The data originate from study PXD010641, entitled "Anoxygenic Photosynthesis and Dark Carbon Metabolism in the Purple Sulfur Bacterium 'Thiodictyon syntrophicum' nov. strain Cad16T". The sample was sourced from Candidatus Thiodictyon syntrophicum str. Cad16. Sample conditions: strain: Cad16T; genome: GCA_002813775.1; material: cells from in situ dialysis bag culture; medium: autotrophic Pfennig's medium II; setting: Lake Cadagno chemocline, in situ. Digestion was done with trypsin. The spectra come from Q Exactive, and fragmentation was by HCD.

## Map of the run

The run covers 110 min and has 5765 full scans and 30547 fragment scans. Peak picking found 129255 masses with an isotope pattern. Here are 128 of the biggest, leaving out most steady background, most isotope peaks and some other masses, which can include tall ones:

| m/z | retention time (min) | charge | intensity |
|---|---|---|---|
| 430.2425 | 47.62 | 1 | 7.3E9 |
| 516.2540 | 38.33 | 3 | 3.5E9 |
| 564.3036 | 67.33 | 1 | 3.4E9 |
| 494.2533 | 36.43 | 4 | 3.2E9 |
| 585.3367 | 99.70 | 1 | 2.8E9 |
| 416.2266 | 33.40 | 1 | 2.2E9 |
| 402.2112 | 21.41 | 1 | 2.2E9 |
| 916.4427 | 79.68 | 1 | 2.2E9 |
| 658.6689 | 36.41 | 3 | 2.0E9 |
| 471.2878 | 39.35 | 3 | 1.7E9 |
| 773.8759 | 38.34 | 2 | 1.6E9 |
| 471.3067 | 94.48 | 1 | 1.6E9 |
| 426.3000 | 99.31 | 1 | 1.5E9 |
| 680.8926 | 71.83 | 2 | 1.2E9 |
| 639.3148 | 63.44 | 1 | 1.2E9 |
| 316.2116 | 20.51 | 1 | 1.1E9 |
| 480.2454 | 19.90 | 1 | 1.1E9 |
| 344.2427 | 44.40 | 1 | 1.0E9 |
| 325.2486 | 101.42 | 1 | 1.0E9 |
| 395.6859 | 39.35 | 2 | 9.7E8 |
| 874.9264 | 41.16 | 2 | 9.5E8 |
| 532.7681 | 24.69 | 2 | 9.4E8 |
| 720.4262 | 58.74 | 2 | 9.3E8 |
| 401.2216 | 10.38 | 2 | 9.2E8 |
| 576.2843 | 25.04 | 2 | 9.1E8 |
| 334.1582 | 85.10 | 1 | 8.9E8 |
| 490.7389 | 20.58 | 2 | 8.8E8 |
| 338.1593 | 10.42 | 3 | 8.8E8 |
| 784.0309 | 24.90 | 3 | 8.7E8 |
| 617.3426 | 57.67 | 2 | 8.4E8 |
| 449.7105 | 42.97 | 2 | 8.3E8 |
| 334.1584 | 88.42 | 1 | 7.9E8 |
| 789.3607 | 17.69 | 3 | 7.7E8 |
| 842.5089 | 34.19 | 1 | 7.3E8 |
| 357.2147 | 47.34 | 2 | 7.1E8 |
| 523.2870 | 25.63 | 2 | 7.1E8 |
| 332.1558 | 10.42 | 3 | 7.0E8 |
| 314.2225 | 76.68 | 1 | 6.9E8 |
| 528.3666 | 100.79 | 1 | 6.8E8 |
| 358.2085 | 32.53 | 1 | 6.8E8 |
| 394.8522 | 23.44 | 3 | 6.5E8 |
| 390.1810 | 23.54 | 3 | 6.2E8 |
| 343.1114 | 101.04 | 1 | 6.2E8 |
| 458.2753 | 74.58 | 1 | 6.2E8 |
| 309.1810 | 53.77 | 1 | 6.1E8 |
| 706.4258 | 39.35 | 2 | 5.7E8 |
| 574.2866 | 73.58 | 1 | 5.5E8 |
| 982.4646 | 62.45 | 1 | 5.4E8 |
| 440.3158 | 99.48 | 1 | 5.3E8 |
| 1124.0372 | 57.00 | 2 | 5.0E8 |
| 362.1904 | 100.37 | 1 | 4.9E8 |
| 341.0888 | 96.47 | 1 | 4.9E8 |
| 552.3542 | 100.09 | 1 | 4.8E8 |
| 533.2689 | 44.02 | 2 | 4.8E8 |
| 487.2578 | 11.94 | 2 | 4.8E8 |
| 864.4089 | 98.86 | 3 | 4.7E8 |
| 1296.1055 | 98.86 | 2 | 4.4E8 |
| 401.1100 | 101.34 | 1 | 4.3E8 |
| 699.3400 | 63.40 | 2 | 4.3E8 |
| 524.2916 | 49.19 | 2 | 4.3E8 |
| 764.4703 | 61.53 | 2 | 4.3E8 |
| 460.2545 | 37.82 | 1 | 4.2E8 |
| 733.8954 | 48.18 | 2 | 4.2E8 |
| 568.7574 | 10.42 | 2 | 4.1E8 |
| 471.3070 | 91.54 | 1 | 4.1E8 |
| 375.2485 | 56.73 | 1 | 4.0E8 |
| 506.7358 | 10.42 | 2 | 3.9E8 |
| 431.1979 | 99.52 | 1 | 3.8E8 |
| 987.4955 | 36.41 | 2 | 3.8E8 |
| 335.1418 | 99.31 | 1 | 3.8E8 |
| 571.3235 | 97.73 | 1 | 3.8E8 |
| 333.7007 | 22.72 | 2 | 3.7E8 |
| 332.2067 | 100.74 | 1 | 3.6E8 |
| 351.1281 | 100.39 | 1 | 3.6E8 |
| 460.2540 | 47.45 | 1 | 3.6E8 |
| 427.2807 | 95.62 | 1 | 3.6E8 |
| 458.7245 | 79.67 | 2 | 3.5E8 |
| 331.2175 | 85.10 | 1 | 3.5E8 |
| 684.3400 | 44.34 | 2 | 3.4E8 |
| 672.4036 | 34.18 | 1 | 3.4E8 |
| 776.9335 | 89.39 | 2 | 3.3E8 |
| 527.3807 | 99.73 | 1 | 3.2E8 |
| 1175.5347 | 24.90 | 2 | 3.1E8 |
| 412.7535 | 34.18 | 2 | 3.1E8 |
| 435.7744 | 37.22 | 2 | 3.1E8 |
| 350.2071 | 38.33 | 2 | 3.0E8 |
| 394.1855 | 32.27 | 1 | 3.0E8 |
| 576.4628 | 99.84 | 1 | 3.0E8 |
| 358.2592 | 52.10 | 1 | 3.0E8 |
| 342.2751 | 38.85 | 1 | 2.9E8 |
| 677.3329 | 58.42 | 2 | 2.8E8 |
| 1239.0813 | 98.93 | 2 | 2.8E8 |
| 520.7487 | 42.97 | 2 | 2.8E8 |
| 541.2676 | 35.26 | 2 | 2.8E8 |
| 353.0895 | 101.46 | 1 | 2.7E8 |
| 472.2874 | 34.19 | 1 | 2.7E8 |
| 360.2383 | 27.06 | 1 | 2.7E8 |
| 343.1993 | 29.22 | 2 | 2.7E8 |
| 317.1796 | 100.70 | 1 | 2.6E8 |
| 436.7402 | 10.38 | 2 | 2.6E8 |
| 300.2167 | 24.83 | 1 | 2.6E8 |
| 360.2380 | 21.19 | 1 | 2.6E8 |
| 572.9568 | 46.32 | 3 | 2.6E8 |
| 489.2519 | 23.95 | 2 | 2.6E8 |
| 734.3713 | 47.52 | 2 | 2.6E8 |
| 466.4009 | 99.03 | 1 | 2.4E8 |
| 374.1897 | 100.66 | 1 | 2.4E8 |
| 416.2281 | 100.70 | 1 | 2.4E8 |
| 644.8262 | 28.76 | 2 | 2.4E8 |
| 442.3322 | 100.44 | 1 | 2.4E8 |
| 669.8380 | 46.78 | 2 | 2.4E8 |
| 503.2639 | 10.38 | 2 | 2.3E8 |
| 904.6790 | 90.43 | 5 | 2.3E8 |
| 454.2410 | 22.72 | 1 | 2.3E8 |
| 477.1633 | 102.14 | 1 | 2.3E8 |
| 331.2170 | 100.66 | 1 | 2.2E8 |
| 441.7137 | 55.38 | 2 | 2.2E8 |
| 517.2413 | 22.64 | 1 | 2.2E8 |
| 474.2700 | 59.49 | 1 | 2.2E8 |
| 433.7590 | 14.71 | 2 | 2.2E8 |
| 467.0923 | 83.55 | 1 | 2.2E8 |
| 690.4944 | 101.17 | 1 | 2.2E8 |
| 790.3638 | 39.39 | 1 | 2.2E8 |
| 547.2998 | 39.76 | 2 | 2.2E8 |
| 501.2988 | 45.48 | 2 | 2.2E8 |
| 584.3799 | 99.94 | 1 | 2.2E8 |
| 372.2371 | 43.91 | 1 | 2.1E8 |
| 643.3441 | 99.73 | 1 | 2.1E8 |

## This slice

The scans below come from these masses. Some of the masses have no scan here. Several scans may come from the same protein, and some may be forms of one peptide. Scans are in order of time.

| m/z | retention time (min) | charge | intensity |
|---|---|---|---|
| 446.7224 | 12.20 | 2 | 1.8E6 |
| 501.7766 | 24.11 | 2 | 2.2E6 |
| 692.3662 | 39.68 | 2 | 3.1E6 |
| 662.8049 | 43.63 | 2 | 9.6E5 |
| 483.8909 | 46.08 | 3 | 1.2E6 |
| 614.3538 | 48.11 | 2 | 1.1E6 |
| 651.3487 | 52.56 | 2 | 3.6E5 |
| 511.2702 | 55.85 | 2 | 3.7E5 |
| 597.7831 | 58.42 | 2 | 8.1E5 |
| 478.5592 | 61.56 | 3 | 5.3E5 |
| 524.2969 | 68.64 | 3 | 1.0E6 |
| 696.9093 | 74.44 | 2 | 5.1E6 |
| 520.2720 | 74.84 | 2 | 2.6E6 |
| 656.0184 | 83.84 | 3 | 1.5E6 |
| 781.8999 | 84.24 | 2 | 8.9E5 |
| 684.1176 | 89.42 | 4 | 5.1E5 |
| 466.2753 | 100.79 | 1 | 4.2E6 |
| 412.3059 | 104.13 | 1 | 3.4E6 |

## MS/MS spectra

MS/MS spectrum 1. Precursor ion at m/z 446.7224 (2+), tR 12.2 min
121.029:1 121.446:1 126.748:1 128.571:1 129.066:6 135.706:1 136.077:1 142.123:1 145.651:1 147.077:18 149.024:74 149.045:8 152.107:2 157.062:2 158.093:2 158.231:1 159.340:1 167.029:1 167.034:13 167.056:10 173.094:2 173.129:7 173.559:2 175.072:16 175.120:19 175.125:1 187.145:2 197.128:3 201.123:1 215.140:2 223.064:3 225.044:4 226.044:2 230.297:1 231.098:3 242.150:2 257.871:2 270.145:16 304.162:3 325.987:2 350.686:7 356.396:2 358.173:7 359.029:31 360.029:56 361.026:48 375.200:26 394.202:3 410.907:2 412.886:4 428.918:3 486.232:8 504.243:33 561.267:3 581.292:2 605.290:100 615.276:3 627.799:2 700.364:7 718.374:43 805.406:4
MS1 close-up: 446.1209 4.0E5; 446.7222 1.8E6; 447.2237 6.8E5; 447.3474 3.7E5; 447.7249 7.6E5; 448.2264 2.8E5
Annotation: 175.120 = y1 +R | 304.162 = y2 +E | 375.200 = y3 +A | 504.243 = y4 +E | 605.290 = y5 +T | 718.374 = y6 +L | 805.406 = y7 +S | 175.072 = b2 +SS | 158.093 = y1-NH3 | 358.173 = y3-NH3 | 486.232 = y4-H2O | 700.364 = y6-H2O | 350.686 = y6-H2O²⁺ | 394.202 = y7-H2O²⁺ | 157.062 = b2-H2O | 270.145 = b3-H2O | 147.077 = a2 | 173.129 = internal-SL-CO | 187.145 = internal-LT-CO | 197.128 = internal-LT-H2O | 201.123 = internal-SL | 215.140 = internal-LT | 231.098 = internal-TE
Likeliest peptide: SSLTEAER, confident
From: Stringent starvation protein A (THSYN_11665, A0A2K8U7L5, Candidatus Thiodictyon)

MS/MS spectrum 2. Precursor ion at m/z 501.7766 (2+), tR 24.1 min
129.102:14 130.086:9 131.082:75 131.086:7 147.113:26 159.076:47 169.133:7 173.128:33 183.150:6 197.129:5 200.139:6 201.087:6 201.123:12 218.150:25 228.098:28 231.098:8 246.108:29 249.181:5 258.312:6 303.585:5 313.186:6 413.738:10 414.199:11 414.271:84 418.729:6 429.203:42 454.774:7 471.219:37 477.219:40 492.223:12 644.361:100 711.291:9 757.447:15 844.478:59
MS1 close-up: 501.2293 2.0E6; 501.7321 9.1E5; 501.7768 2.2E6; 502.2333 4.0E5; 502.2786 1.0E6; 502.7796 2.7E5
Annotation: 147.113 = y1 +K | 218.150 = y2 +A | 414.271 = y4 +PV | 644.361 = y6 +TE | 757.447 = y7 +L | 844.478 = y8 +S | 159.076 = b2 +SA | 246.108 = b3 +S | 129.102 = y1-H2O | 130.086 = y1-NH3 | 200.139 = y2-H2O | 201.123 = y2-NH3 | 413.738 = y8-H2O²⁺ | 228.098 = b3-H2O | 131.082 = a2 | 169.133 = internal-PV-CO | 197.129 = internal-PV | 231.098 = internal-TE
Likeliest peptide: SASLTEPVAK, confident
From: CYTH domain-containing protein (THSYN_15970, A0A2K8U9T7, Candidatus Thiodictyon)

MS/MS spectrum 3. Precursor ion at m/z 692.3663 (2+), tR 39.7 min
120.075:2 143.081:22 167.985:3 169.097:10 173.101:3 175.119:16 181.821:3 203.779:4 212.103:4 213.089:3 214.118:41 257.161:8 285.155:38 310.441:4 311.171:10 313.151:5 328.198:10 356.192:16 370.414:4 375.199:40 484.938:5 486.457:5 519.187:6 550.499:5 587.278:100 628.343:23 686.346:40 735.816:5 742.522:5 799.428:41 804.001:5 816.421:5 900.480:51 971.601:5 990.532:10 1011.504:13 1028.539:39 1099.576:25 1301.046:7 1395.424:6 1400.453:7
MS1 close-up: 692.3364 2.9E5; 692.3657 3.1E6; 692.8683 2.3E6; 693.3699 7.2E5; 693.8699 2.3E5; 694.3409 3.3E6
Annotation: 175.119 = y1 +R | 375.199 = y3 +AE | 587.278 = y5 +PD | 686.346 = y6 +V | 799.428 = y7 +L | 900.480 = y8 +T | 1028.539 = y9 +Q | 1099.576 = y10 +A | 143.081 = b2 +AA | 214.118 = b3 +A | 285.155 = b4 +A | 356.192 = b5 +A | 1011.504 = y9-NH3 | 257.161 = a4 | 328.198 = a5 | 213.089 = internal-PD
Likeliest peptide: AAAAAQTLVPDAER, confident
From: CYTH domain-containing protein (THSYN_15970, A0A2K8U9T7, Candidatus Thiodictyon)

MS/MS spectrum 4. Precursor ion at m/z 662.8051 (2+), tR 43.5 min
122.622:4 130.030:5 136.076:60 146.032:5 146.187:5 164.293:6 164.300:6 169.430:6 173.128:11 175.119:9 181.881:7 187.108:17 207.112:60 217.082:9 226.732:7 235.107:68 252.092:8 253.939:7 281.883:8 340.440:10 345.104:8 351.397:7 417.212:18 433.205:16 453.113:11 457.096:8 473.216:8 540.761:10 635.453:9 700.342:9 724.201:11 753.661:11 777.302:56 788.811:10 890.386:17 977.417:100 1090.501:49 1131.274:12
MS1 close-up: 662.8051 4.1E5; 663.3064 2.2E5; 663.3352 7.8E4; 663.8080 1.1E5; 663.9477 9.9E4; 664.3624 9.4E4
Annotation: 175.119 = y1 +R | 433.205 = y3 +EE | 777.302 = y6 +DND | 890.386 = y7 +I | 977.417 = y8 +S | 1090.501 = y9 +L | 235.107 = b2 +YA | 417.212 = b4-H2O | 207.112 = a2 | 345.104 = internal-DND | 136.076 = immonium Y
Likeliest peptide: YALSIDNDEER, confident
From: CYTH domain-containing protein (THSYN_15970, A0A2K8U9T7, Candidatus Thiodictyon)

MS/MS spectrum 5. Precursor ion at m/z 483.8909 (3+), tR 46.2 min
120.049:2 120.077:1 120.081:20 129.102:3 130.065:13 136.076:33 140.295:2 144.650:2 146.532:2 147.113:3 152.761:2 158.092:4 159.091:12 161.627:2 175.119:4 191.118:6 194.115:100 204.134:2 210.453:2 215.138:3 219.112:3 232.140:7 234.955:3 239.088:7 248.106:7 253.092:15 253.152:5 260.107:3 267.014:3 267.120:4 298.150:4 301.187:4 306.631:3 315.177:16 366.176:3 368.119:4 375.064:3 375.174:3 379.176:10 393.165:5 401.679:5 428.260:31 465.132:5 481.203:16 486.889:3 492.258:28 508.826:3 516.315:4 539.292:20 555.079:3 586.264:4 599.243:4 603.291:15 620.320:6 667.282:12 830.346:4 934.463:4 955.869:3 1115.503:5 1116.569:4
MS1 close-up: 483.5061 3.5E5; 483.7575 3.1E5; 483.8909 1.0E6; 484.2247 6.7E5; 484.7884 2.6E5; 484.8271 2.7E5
Annotation: 175.119 = y1 +R | 232.140 = y2 +G | 379.176 = y3 +M(ox) | 492.258 = y4 +L | 620.320 = y5 +Q | 366.176 = b3 +IDH | 481.203 = b4 +D | 667.282 = b5 +W | 830.346 = b6 +Y | 158.092 = y1-NH3 | 315.177 = y3-CH4SO | 428.260 = y4-CH4SO | 603.291 = y5-NH3 | 368.119 = internal-DHD | 136.076 = immonium Y | 159.091 = immonium W
Likeliest peptide: IDHDWYQLM(ox)GR, confident
From: Stringent starvation protein A (THSYN_11665, A0A2K8U7L5, Candidatus Thiodictyon)

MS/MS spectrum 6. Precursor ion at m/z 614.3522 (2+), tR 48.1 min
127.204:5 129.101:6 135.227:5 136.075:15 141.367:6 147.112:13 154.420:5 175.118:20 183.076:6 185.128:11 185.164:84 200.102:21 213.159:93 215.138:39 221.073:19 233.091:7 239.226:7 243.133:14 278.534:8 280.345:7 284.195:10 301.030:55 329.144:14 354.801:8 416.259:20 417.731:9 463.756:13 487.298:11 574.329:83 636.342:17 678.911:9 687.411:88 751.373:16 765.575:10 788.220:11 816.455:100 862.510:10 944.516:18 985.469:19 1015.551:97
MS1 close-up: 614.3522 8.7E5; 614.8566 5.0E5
Annotation: 175.118 = y1 +R | 416.259 = y4 +GAI | 487.298 = y5 +A | 574.329 = y6 +S | 687.411 = y7 +I | 816.455 = y8 +E | 944.516 = y9 +Q | 1015.551 = y10 +A | 213.159 = b2 +VL | 284.195 = b3 +A | 463.756 = y9-H2O²⁺ | 185.164 = a2 | 185.128 = internal-LA | 200.102 = internal-AQ | 215.138 = internal-EI-CO | 243.133 = internal-EI | 329.144 = internal-AQE
Likeliest peptide: VLAQEISAGAIR, probable
From: Flagellar motor protein MotB (THSYN_24065, A0A2K8UDY6, Candidatus Thiodictyon)

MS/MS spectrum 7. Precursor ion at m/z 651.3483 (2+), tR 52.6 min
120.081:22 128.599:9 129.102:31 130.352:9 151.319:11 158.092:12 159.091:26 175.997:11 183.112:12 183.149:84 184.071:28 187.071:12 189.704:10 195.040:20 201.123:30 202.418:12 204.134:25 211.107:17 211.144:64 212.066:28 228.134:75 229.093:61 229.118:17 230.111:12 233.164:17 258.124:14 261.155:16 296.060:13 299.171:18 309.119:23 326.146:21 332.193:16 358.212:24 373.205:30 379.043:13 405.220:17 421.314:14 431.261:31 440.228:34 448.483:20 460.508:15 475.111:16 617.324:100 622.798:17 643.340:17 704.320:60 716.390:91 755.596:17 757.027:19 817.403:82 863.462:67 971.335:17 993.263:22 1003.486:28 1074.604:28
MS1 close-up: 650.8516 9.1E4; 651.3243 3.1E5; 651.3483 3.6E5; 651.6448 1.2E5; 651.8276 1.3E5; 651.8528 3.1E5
Annotation: 204.134 = y2 +GK | 431.261 = y5 +AGV | 617.324 = y7 +GE | 716.390 = y8 +V | 863.462 = y9 +F | 229.093 = b2 +NN | 326.146 = b3 +P | 129.102 = y1-H2O | 212.066 = b2-NH3 | 309.119 = b3-NH3 | 228.134 = internal-AGV | 358.212 = internal-PLF | 643.340 = internal-PLFVGE | 120.081 = immonium F
Likeliest peptide: NNPLFVGEAGVGK, confident
From: ATP-dependent Clp protease ATP-binding subunit ClpA (THSYN_03930, A0A2K8U3N2, Candidatus Thiodictyon)

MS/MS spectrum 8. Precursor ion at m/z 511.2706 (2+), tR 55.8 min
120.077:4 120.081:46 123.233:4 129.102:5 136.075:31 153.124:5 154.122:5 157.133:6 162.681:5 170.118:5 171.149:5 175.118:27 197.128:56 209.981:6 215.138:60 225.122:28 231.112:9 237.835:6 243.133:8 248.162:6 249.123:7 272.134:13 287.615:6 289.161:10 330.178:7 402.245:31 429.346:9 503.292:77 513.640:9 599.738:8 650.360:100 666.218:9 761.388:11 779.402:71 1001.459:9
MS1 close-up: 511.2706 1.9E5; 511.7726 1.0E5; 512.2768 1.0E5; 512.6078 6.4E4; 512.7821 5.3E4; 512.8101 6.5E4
Annotation: 175.118 = y1 +R | 289.161 = y2 +N | 402.245 = y3 +L | 503.292 = y4 +T | 650.360 = y5 +F | 779.402 = y6 +E | 243.133 = b2 +EL | 272.134 = y2-NH3 | 761.388 = y6-H2O | 225.122 = b2-H2O | 215.138 = a2 | 231.112 = internal-FT-H2O | 249.123 = internal-FT | 120.081 = immonium F
Likeliest peptide: ELEFTLNR, confident
From: ATP-dependent Clp protease ATP-binding subunit ClpA (THSYN_03930, A0A2K8U3N2, Candidatus Thiodictyon)

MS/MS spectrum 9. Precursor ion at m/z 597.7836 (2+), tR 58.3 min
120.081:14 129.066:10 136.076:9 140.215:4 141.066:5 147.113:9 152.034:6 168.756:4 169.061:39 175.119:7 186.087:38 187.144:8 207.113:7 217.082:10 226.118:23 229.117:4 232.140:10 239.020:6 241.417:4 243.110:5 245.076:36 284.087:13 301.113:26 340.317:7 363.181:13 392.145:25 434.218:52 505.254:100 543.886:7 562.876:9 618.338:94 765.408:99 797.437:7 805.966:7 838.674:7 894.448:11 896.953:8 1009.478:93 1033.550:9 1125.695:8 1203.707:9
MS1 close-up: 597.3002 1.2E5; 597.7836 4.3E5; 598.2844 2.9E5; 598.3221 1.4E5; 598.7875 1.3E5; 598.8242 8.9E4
Annotation: 175.119 = y1 +R | 232.140 = y2 +G | 363.181 = y3 +M | 434.218 = y4 +A | 505.254 = y5 +A | 618.338 = y6 +L | 765.408 = y7 +F | 894.448 = y8 +E | 1009.478 = y9 +D | 186.087 = b2 +GQ | 301.113 = b3 +D | 169.061 = b2-NH3 | 284.087 = b3-NH3 | 217.082 = internal-DE-CO | 245.076 = internal-DE | 392.145 = internal-DEF | 120.081 = immonium F
Likeliest peptide: GQDEFLAAMGR, confident
From: CYTH domain-containing protein (THSYN_15970, A0A2K8U9T7, Candidatus Thiodictyon)

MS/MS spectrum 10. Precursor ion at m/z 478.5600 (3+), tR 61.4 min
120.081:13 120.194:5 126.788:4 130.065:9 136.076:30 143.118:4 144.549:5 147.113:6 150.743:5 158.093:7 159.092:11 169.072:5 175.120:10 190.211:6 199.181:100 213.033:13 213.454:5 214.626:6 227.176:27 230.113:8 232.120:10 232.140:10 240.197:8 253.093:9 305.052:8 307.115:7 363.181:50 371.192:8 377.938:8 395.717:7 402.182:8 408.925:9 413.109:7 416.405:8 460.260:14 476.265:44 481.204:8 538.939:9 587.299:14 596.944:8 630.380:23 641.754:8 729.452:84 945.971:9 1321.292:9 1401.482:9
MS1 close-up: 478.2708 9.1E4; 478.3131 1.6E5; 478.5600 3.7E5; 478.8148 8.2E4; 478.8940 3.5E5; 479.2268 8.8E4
Against scan 5, this peptide measures about 15.99 Da lighter. Shared peaks include that scan's b4, y1 and y2. Shifted by that mass: scan 5's y3 to 363.181, y4 to 476.265.
Annotation: 175.120 = y1 +R | 232.140 = y2 +G | 363.181 = y3 +M | 476.265 = y4 +L | 481.204 = b4 | 158.093 = y1-NH3 | 587.299 = y5-NH3 | 136.076 = immonium Y | 159.092 = immonium W
Likeliest peptide: IDHDWYQLMGR, confident
From: Stringent starvation protein A (THSYN_11665, A0A2K8U7L5, Candidatus Thiodictyon)

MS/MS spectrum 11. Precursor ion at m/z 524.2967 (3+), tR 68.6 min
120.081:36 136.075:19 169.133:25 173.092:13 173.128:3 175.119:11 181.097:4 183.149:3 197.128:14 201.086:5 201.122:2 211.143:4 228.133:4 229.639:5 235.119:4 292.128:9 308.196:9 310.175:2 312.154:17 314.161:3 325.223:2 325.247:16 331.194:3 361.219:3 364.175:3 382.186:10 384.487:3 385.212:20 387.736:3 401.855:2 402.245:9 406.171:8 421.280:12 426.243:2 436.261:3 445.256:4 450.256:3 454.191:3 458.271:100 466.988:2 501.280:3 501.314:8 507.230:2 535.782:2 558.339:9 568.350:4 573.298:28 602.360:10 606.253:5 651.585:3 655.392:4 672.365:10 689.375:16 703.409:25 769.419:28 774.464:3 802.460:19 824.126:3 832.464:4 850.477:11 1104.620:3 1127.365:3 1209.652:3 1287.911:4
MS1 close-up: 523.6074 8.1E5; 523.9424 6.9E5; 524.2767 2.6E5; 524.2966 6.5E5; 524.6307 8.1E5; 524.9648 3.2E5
Annotation: 175.119 = y1 +R | 361.219 = y3 +VS | 458.271 = y4 +P | 229.639 = y4²⁺ | 573.298 = y5 +D | 672.365 = y6 +V | 769.419 = y7 +P | 385.212 = y7²⁺ | 382.186 = b3 +FPH | 689.375 = b6 +PPL | 802.460 = b7 +L | 450.256 = b8²⁺ +P | 364.175 = b3-H2O | 774.464 = a7 | 169.133 = internal-PV-CO | 183.149 = internal-PL-CO | 197.128 = internal-PV | 211.143 = internal-PL | 235.119 = internal-PH | 308.196 = internal-PPL | 312.154 = internal-PVD | 421.280 = internal-PPLL | 445.256 = internal-HPPL | 655.392 = internal-PHPPLL | 120.081 = immonium F
Likeliest peptide: FPHPPLLPVDPVSR, confident
From: Stringent starvation protein A (THSYN_11665, A0A2K8U7L5, Candidatus Thiodictyon)

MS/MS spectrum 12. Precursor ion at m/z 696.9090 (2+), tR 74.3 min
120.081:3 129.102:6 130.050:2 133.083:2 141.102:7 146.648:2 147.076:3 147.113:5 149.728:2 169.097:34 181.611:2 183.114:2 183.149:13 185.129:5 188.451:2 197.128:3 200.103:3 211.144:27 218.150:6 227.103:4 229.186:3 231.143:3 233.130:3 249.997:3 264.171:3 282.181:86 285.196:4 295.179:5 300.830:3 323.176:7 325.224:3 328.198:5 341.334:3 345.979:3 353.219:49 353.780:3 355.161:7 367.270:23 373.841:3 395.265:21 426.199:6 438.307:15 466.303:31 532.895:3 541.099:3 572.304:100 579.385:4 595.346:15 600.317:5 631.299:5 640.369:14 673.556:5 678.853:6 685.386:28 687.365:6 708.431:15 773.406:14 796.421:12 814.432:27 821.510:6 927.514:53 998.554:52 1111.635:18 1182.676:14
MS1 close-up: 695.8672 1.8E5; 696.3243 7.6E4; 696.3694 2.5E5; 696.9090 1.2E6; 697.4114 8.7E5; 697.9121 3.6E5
Annotation: 147.113 = y1 +K | 218.150 = y2 +A | 572.304 = y5 +PEQ | 685.386 = y6 +I | 814.432 = y7 +E | 927.514 = y8 +I | 998.554 = y9 +A | 1111.635 = y10 +L | 1182.676 = y11 +A | 640.369 = y12²⁺ +P | 211.144 = b2 +LP | 282.181 = b3 +A | 395.265 = b4 +L | 466.303 = b5 +A | 579.385 = b6 +I | 708.431 = b7 +E | 821.510 = b8 +I | 129.102 = y1-H2O | 328.198 = y3-H2O | 796.421 = y7-H2O | 264.171 = b3-H2O | 183.149 = a2 | 367.270 = a4 | 438.307 = a5 | 141.102 = internal-PA-CO | 169.097 = internal-PA | 185.129 = internal-AL | 200.103 = internal-QA | 227.103 = internal-PE | 353.219 = internal-PALA | 355.161 = internal-PEQ | 426.199 = internal-PEQA | 595.346 = internal-PALAIE
Likeliest peptide: LPALAIEIPEQAK, confident
From: Stringent starvation protein A (THSYN_11665, A0A2K8U7L5, Candidatus Thiodictyon)

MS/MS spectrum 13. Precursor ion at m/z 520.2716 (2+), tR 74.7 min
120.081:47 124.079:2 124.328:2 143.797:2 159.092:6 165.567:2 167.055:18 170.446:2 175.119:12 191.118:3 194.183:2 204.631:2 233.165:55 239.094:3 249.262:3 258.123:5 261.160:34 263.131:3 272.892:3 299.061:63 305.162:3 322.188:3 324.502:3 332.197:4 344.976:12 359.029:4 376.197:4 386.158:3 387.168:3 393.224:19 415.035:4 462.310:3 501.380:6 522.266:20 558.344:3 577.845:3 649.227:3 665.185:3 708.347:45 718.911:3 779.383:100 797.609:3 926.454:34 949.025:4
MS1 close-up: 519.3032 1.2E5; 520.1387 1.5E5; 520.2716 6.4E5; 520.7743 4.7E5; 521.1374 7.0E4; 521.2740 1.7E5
Annotation: 175.119 = y1 +R | 322.188 = y2 +F | 393.224 = y3 +A | 522.266 = y4 +E | 708.347 = y5 +W | 779.383 = y6 +A | 926.454 = y7 +F | 261.160 = b2 +IF | 332.197 = b3 +A | 305.162 = y2-NH3 | 376.197 = y3-NH3 | 233.165 = a2 | 258.123 = internal-AW | 387.168 = internal-AWE | 120.081 = immonium F | 159.092 = immonium W
Likeliest peptide: IFAWEAFR, confident
From: Stringent starvation protein A (THSYN_11665, A0A2K8U7L5, Candidatus Thiodictyon)

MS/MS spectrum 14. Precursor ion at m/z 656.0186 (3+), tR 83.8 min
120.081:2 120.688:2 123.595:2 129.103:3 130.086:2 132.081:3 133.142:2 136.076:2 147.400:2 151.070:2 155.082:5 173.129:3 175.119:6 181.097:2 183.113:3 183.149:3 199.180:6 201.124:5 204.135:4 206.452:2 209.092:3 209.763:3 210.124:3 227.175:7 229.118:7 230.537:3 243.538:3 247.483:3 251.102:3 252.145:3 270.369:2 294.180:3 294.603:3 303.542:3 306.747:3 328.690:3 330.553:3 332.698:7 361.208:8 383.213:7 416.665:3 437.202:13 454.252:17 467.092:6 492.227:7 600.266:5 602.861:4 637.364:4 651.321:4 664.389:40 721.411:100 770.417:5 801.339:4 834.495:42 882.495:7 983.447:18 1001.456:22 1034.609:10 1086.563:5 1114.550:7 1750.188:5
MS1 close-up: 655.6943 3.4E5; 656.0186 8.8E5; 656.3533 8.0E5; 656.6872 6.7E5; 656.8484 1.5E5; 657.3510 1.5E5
Annotation: 175.119 = y1 +R | 383.213 = y3 +AH | 454.252 = y4 +A | 664.389 = y6 +PL | 332.698 = y6²⁺ | 721.411 = y7 +G | 361.208 = y7²⁺ | 834.495 = y8 +L | 1034.609 = y10 +SI | 209.092 = b2-NH3 | 437.202 = b4-NH3 | 600.266 = b5-NH3 | 801.339 = b7-H2O | 1001.456 = b9-H2O | 1114.550 = b10-H2O | 155.082 = internal-GP | 173.129 = internal-SL-CO | 183.113 = internal-SL-H2O | 199.180 = internal-IL-CO | 201.124 = internal-SL | 227.175 = internal-IL | 229.118 = internal-ID | 136.076 = immonium Y
Likeliest peptide: QPIDYDSLSILGPLAAHR, probable
From: CYTH domain-containing protein (THSYN_15970, A0A2K8U9T7, Candidatus Thiodictyon)

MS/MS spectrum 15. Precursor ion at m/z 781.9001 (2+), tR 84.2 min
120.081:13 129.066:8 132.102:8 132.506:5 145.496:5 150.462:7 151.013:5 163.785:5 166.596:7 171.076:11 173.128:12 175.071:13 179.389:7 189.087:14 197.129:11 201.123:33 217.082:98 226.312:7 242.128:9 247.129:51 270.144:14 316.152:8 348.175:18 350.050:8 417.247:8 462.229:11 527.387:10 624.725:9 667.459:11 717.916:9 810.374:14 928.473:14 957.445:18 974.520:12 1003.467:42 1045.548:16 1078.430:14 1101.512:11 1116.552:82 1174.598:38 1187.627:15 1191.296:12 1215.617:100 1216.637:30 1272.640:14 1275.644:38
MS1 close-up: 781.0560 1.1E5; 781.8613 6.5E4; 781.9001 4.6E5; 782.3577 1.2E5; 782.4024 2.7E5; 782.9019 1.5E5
Against scan 1, the neutral mass is about 670.36 Da heavier. Shared peaks include scan 1's b2. Shifted by that mass: scan 1's y2 to 974.520 (y8 here), y3 to 1045.548 (y9 here), y4 to 1174.598 (y10 here), y5 to 1275.644 (y11 here).
Annotation: 132.102 = y1 +L | 247.129 = y2 +D | 348.175 = y3 +T | 974.520 = y8 | 1045.548 = y9 +A | 1174.598 = y10 +E | 1275.644 = y11 +T | 175.071 = b2 +SS | 1003.467 = b9 | 1116.552 = b10 +L | 1215.617 = b11 +V | 270.144 = b3-H2O | 1187.627 = a11 | 173.128 = internal-SL-CO | 189.087 = internal-TD-CO | 201.123 = internal-SL | 217.082 = internal-TD | 316.152 = internal-VTD
Likeliest peptide: SSLTEAERELVTDL, confident
From: Stringent starvation protein A (THSYN_11665, A0A2K8U7L5, Candidatus Thiodictyon)

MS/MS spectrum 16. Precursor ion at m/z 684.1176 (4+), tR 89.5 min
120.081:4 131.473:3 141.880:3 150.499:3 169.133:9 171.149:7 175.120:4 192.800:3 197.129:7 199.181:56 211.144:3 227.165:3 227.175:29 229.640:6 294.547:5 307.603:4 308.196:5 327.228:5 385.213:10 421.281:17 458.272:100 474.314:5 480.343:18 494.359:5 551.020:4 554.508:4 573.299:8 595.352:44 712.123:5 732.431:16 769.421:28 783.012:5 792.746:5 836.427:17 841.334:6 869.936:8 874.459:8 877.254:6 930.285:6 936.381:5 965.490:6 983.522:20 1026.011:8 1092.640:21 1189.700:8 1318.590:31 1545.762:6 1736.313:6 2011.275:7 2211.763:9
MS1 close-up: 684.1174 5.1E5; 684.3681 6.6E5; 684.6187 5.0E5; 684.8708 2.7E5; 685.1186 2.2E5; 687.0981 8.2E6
Relative to scan 11, this peptide measures about 1162.57 Da heavier. The peaks in common include scan 11's y1, y4, y4²⁺, y5, y7 and y7²⁺.
Annotation: 175.120 = y1 +R | 458.272 = y4 +PVS | 229.640 = y4²⁺ | 573.299 = y5 +D | 769.421 = y7 +PV | 385.213 = y7²⁺ | 1092.640 = y10 +PLL | 1189.700 = y11 +P | 595.352 = y11²⁺ | 792.746 = y20³⁺ | 836.427 = y21³⁺ +M | 227.175 = b2 +II | 869.936 = b14²⁺ | 199.181 = a2 | 169.133 = internal-PV-CO | 197.129 = internal-PV | 211.144 = internal-PL | 308.196 = internal-PPL | 421.281 = internal-PPLL | 120.081 = immonium F
Likeliest peptide: IIMEYLDERFPHPPLLPVDPVSR, probable
From: Stringent starvation protein A (THSYN_11665, A0A2K8U7L5, Candidatus Thiodictyon)

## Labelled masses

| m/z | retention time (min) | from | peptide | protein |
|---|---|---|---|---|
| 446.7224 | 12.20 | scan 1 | SSLTEAER | Stringent starvation protein A (A0A2K8U7L5) |
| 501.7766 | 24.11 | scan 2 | SASLTEPVAK | CYTH domain-containing protein (A0A2K8U9T7) |
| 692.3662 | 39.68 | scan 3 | AAAAAQTLVPDAER | CYTH domain-containing protein (A0A2K8U9T7) |
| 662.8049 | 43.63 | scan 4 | YALSIDNDEER | CYTH domain-containing protein (A0A2K8U9T7) |
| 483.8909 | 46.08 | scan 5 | IDHDWYQLM(ox)GR | Stringent starvation protein A (A0A2K8U7L5) |
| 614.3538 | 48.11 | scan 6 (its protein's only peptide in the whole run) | VLAQEISAGAIR | Flagellar motor protein MotB (A0A2K8UDY6) (rests on one peptide) |
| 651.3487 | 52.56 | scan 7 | NNPLFVGEAGVGK | ATP-dependent Clp protease ATP-binding subunit ClpA (A0A2K8U3N2) |
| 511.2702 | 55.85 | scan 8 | ELEFTLNR | ATP-dependent Clp protease ATP-binding subunit ClpA (A0A2K8U3N2) |
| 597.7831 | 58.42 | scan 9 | GQDEFLAAMGR | CYTH domain-containing protein (A0A2K8U9T7) |
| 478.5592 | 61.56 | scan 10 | IDHDWYQLMGR | Stringent starvation protein A (A0A2K8U7L5) |
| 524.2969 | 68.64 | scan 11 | FPHPPLLPVDPVSR | Stringent starvation protein A (A0A2K8U7L5) |
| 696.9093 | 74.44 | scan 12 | LPALAIEIPEQAK | Stringent starvation protein A (A0A2K8U7L5) |
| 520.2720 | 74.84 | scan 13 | IFAWEAFR | Stringent starvation protein A (A0A2K8U7L5) |
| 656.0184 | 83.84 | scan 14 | QPIDYDSLSILGPLAAHR | CYTH domain-containing protein (A0A2K8U9T7) |
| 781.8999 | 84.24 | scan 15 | SSLTEAERELVTDL | Stringent starvation protein A (A0A2K8U7L5) |
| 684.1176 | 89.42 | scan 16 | IIMEYLDERFPHPPLLPVDPVSR | Stringent starvation protein A (A0A2K8U7L5) |
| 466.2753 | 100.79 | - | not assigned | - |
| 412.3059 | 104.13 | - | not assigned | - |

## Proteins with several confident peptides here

- Scans 1, 5, 10, 11, 12, 13, 15 and 16: 7 peptides of Stringent starvation protein A (THSYN_11665, A0A2K8U7L5, Candidatus Thiodictyon). These scans cover residues 64-86, 96-106, 158-170 and 179-200 of its 200 residues.
- Scans 2, 3, 4, 9 and 14: 5 peptides of CYTH domain-containing protein (THSYN_15970, A0A2K8U9T7, Candidatus Thiodictyon). These scans cover residues 43-53, 120-129, 149-177 and 253-266 of its 272 residues.
- Scans 7 and 8: 2 peptides of ATP-dependent Clp protease ATP-binding subunit ClpA (THSYN_03930, A0A2K8U3N2, Candidatus Thiodictyon). These scans cover residues 5-12 and 210-222 of its 753 residues.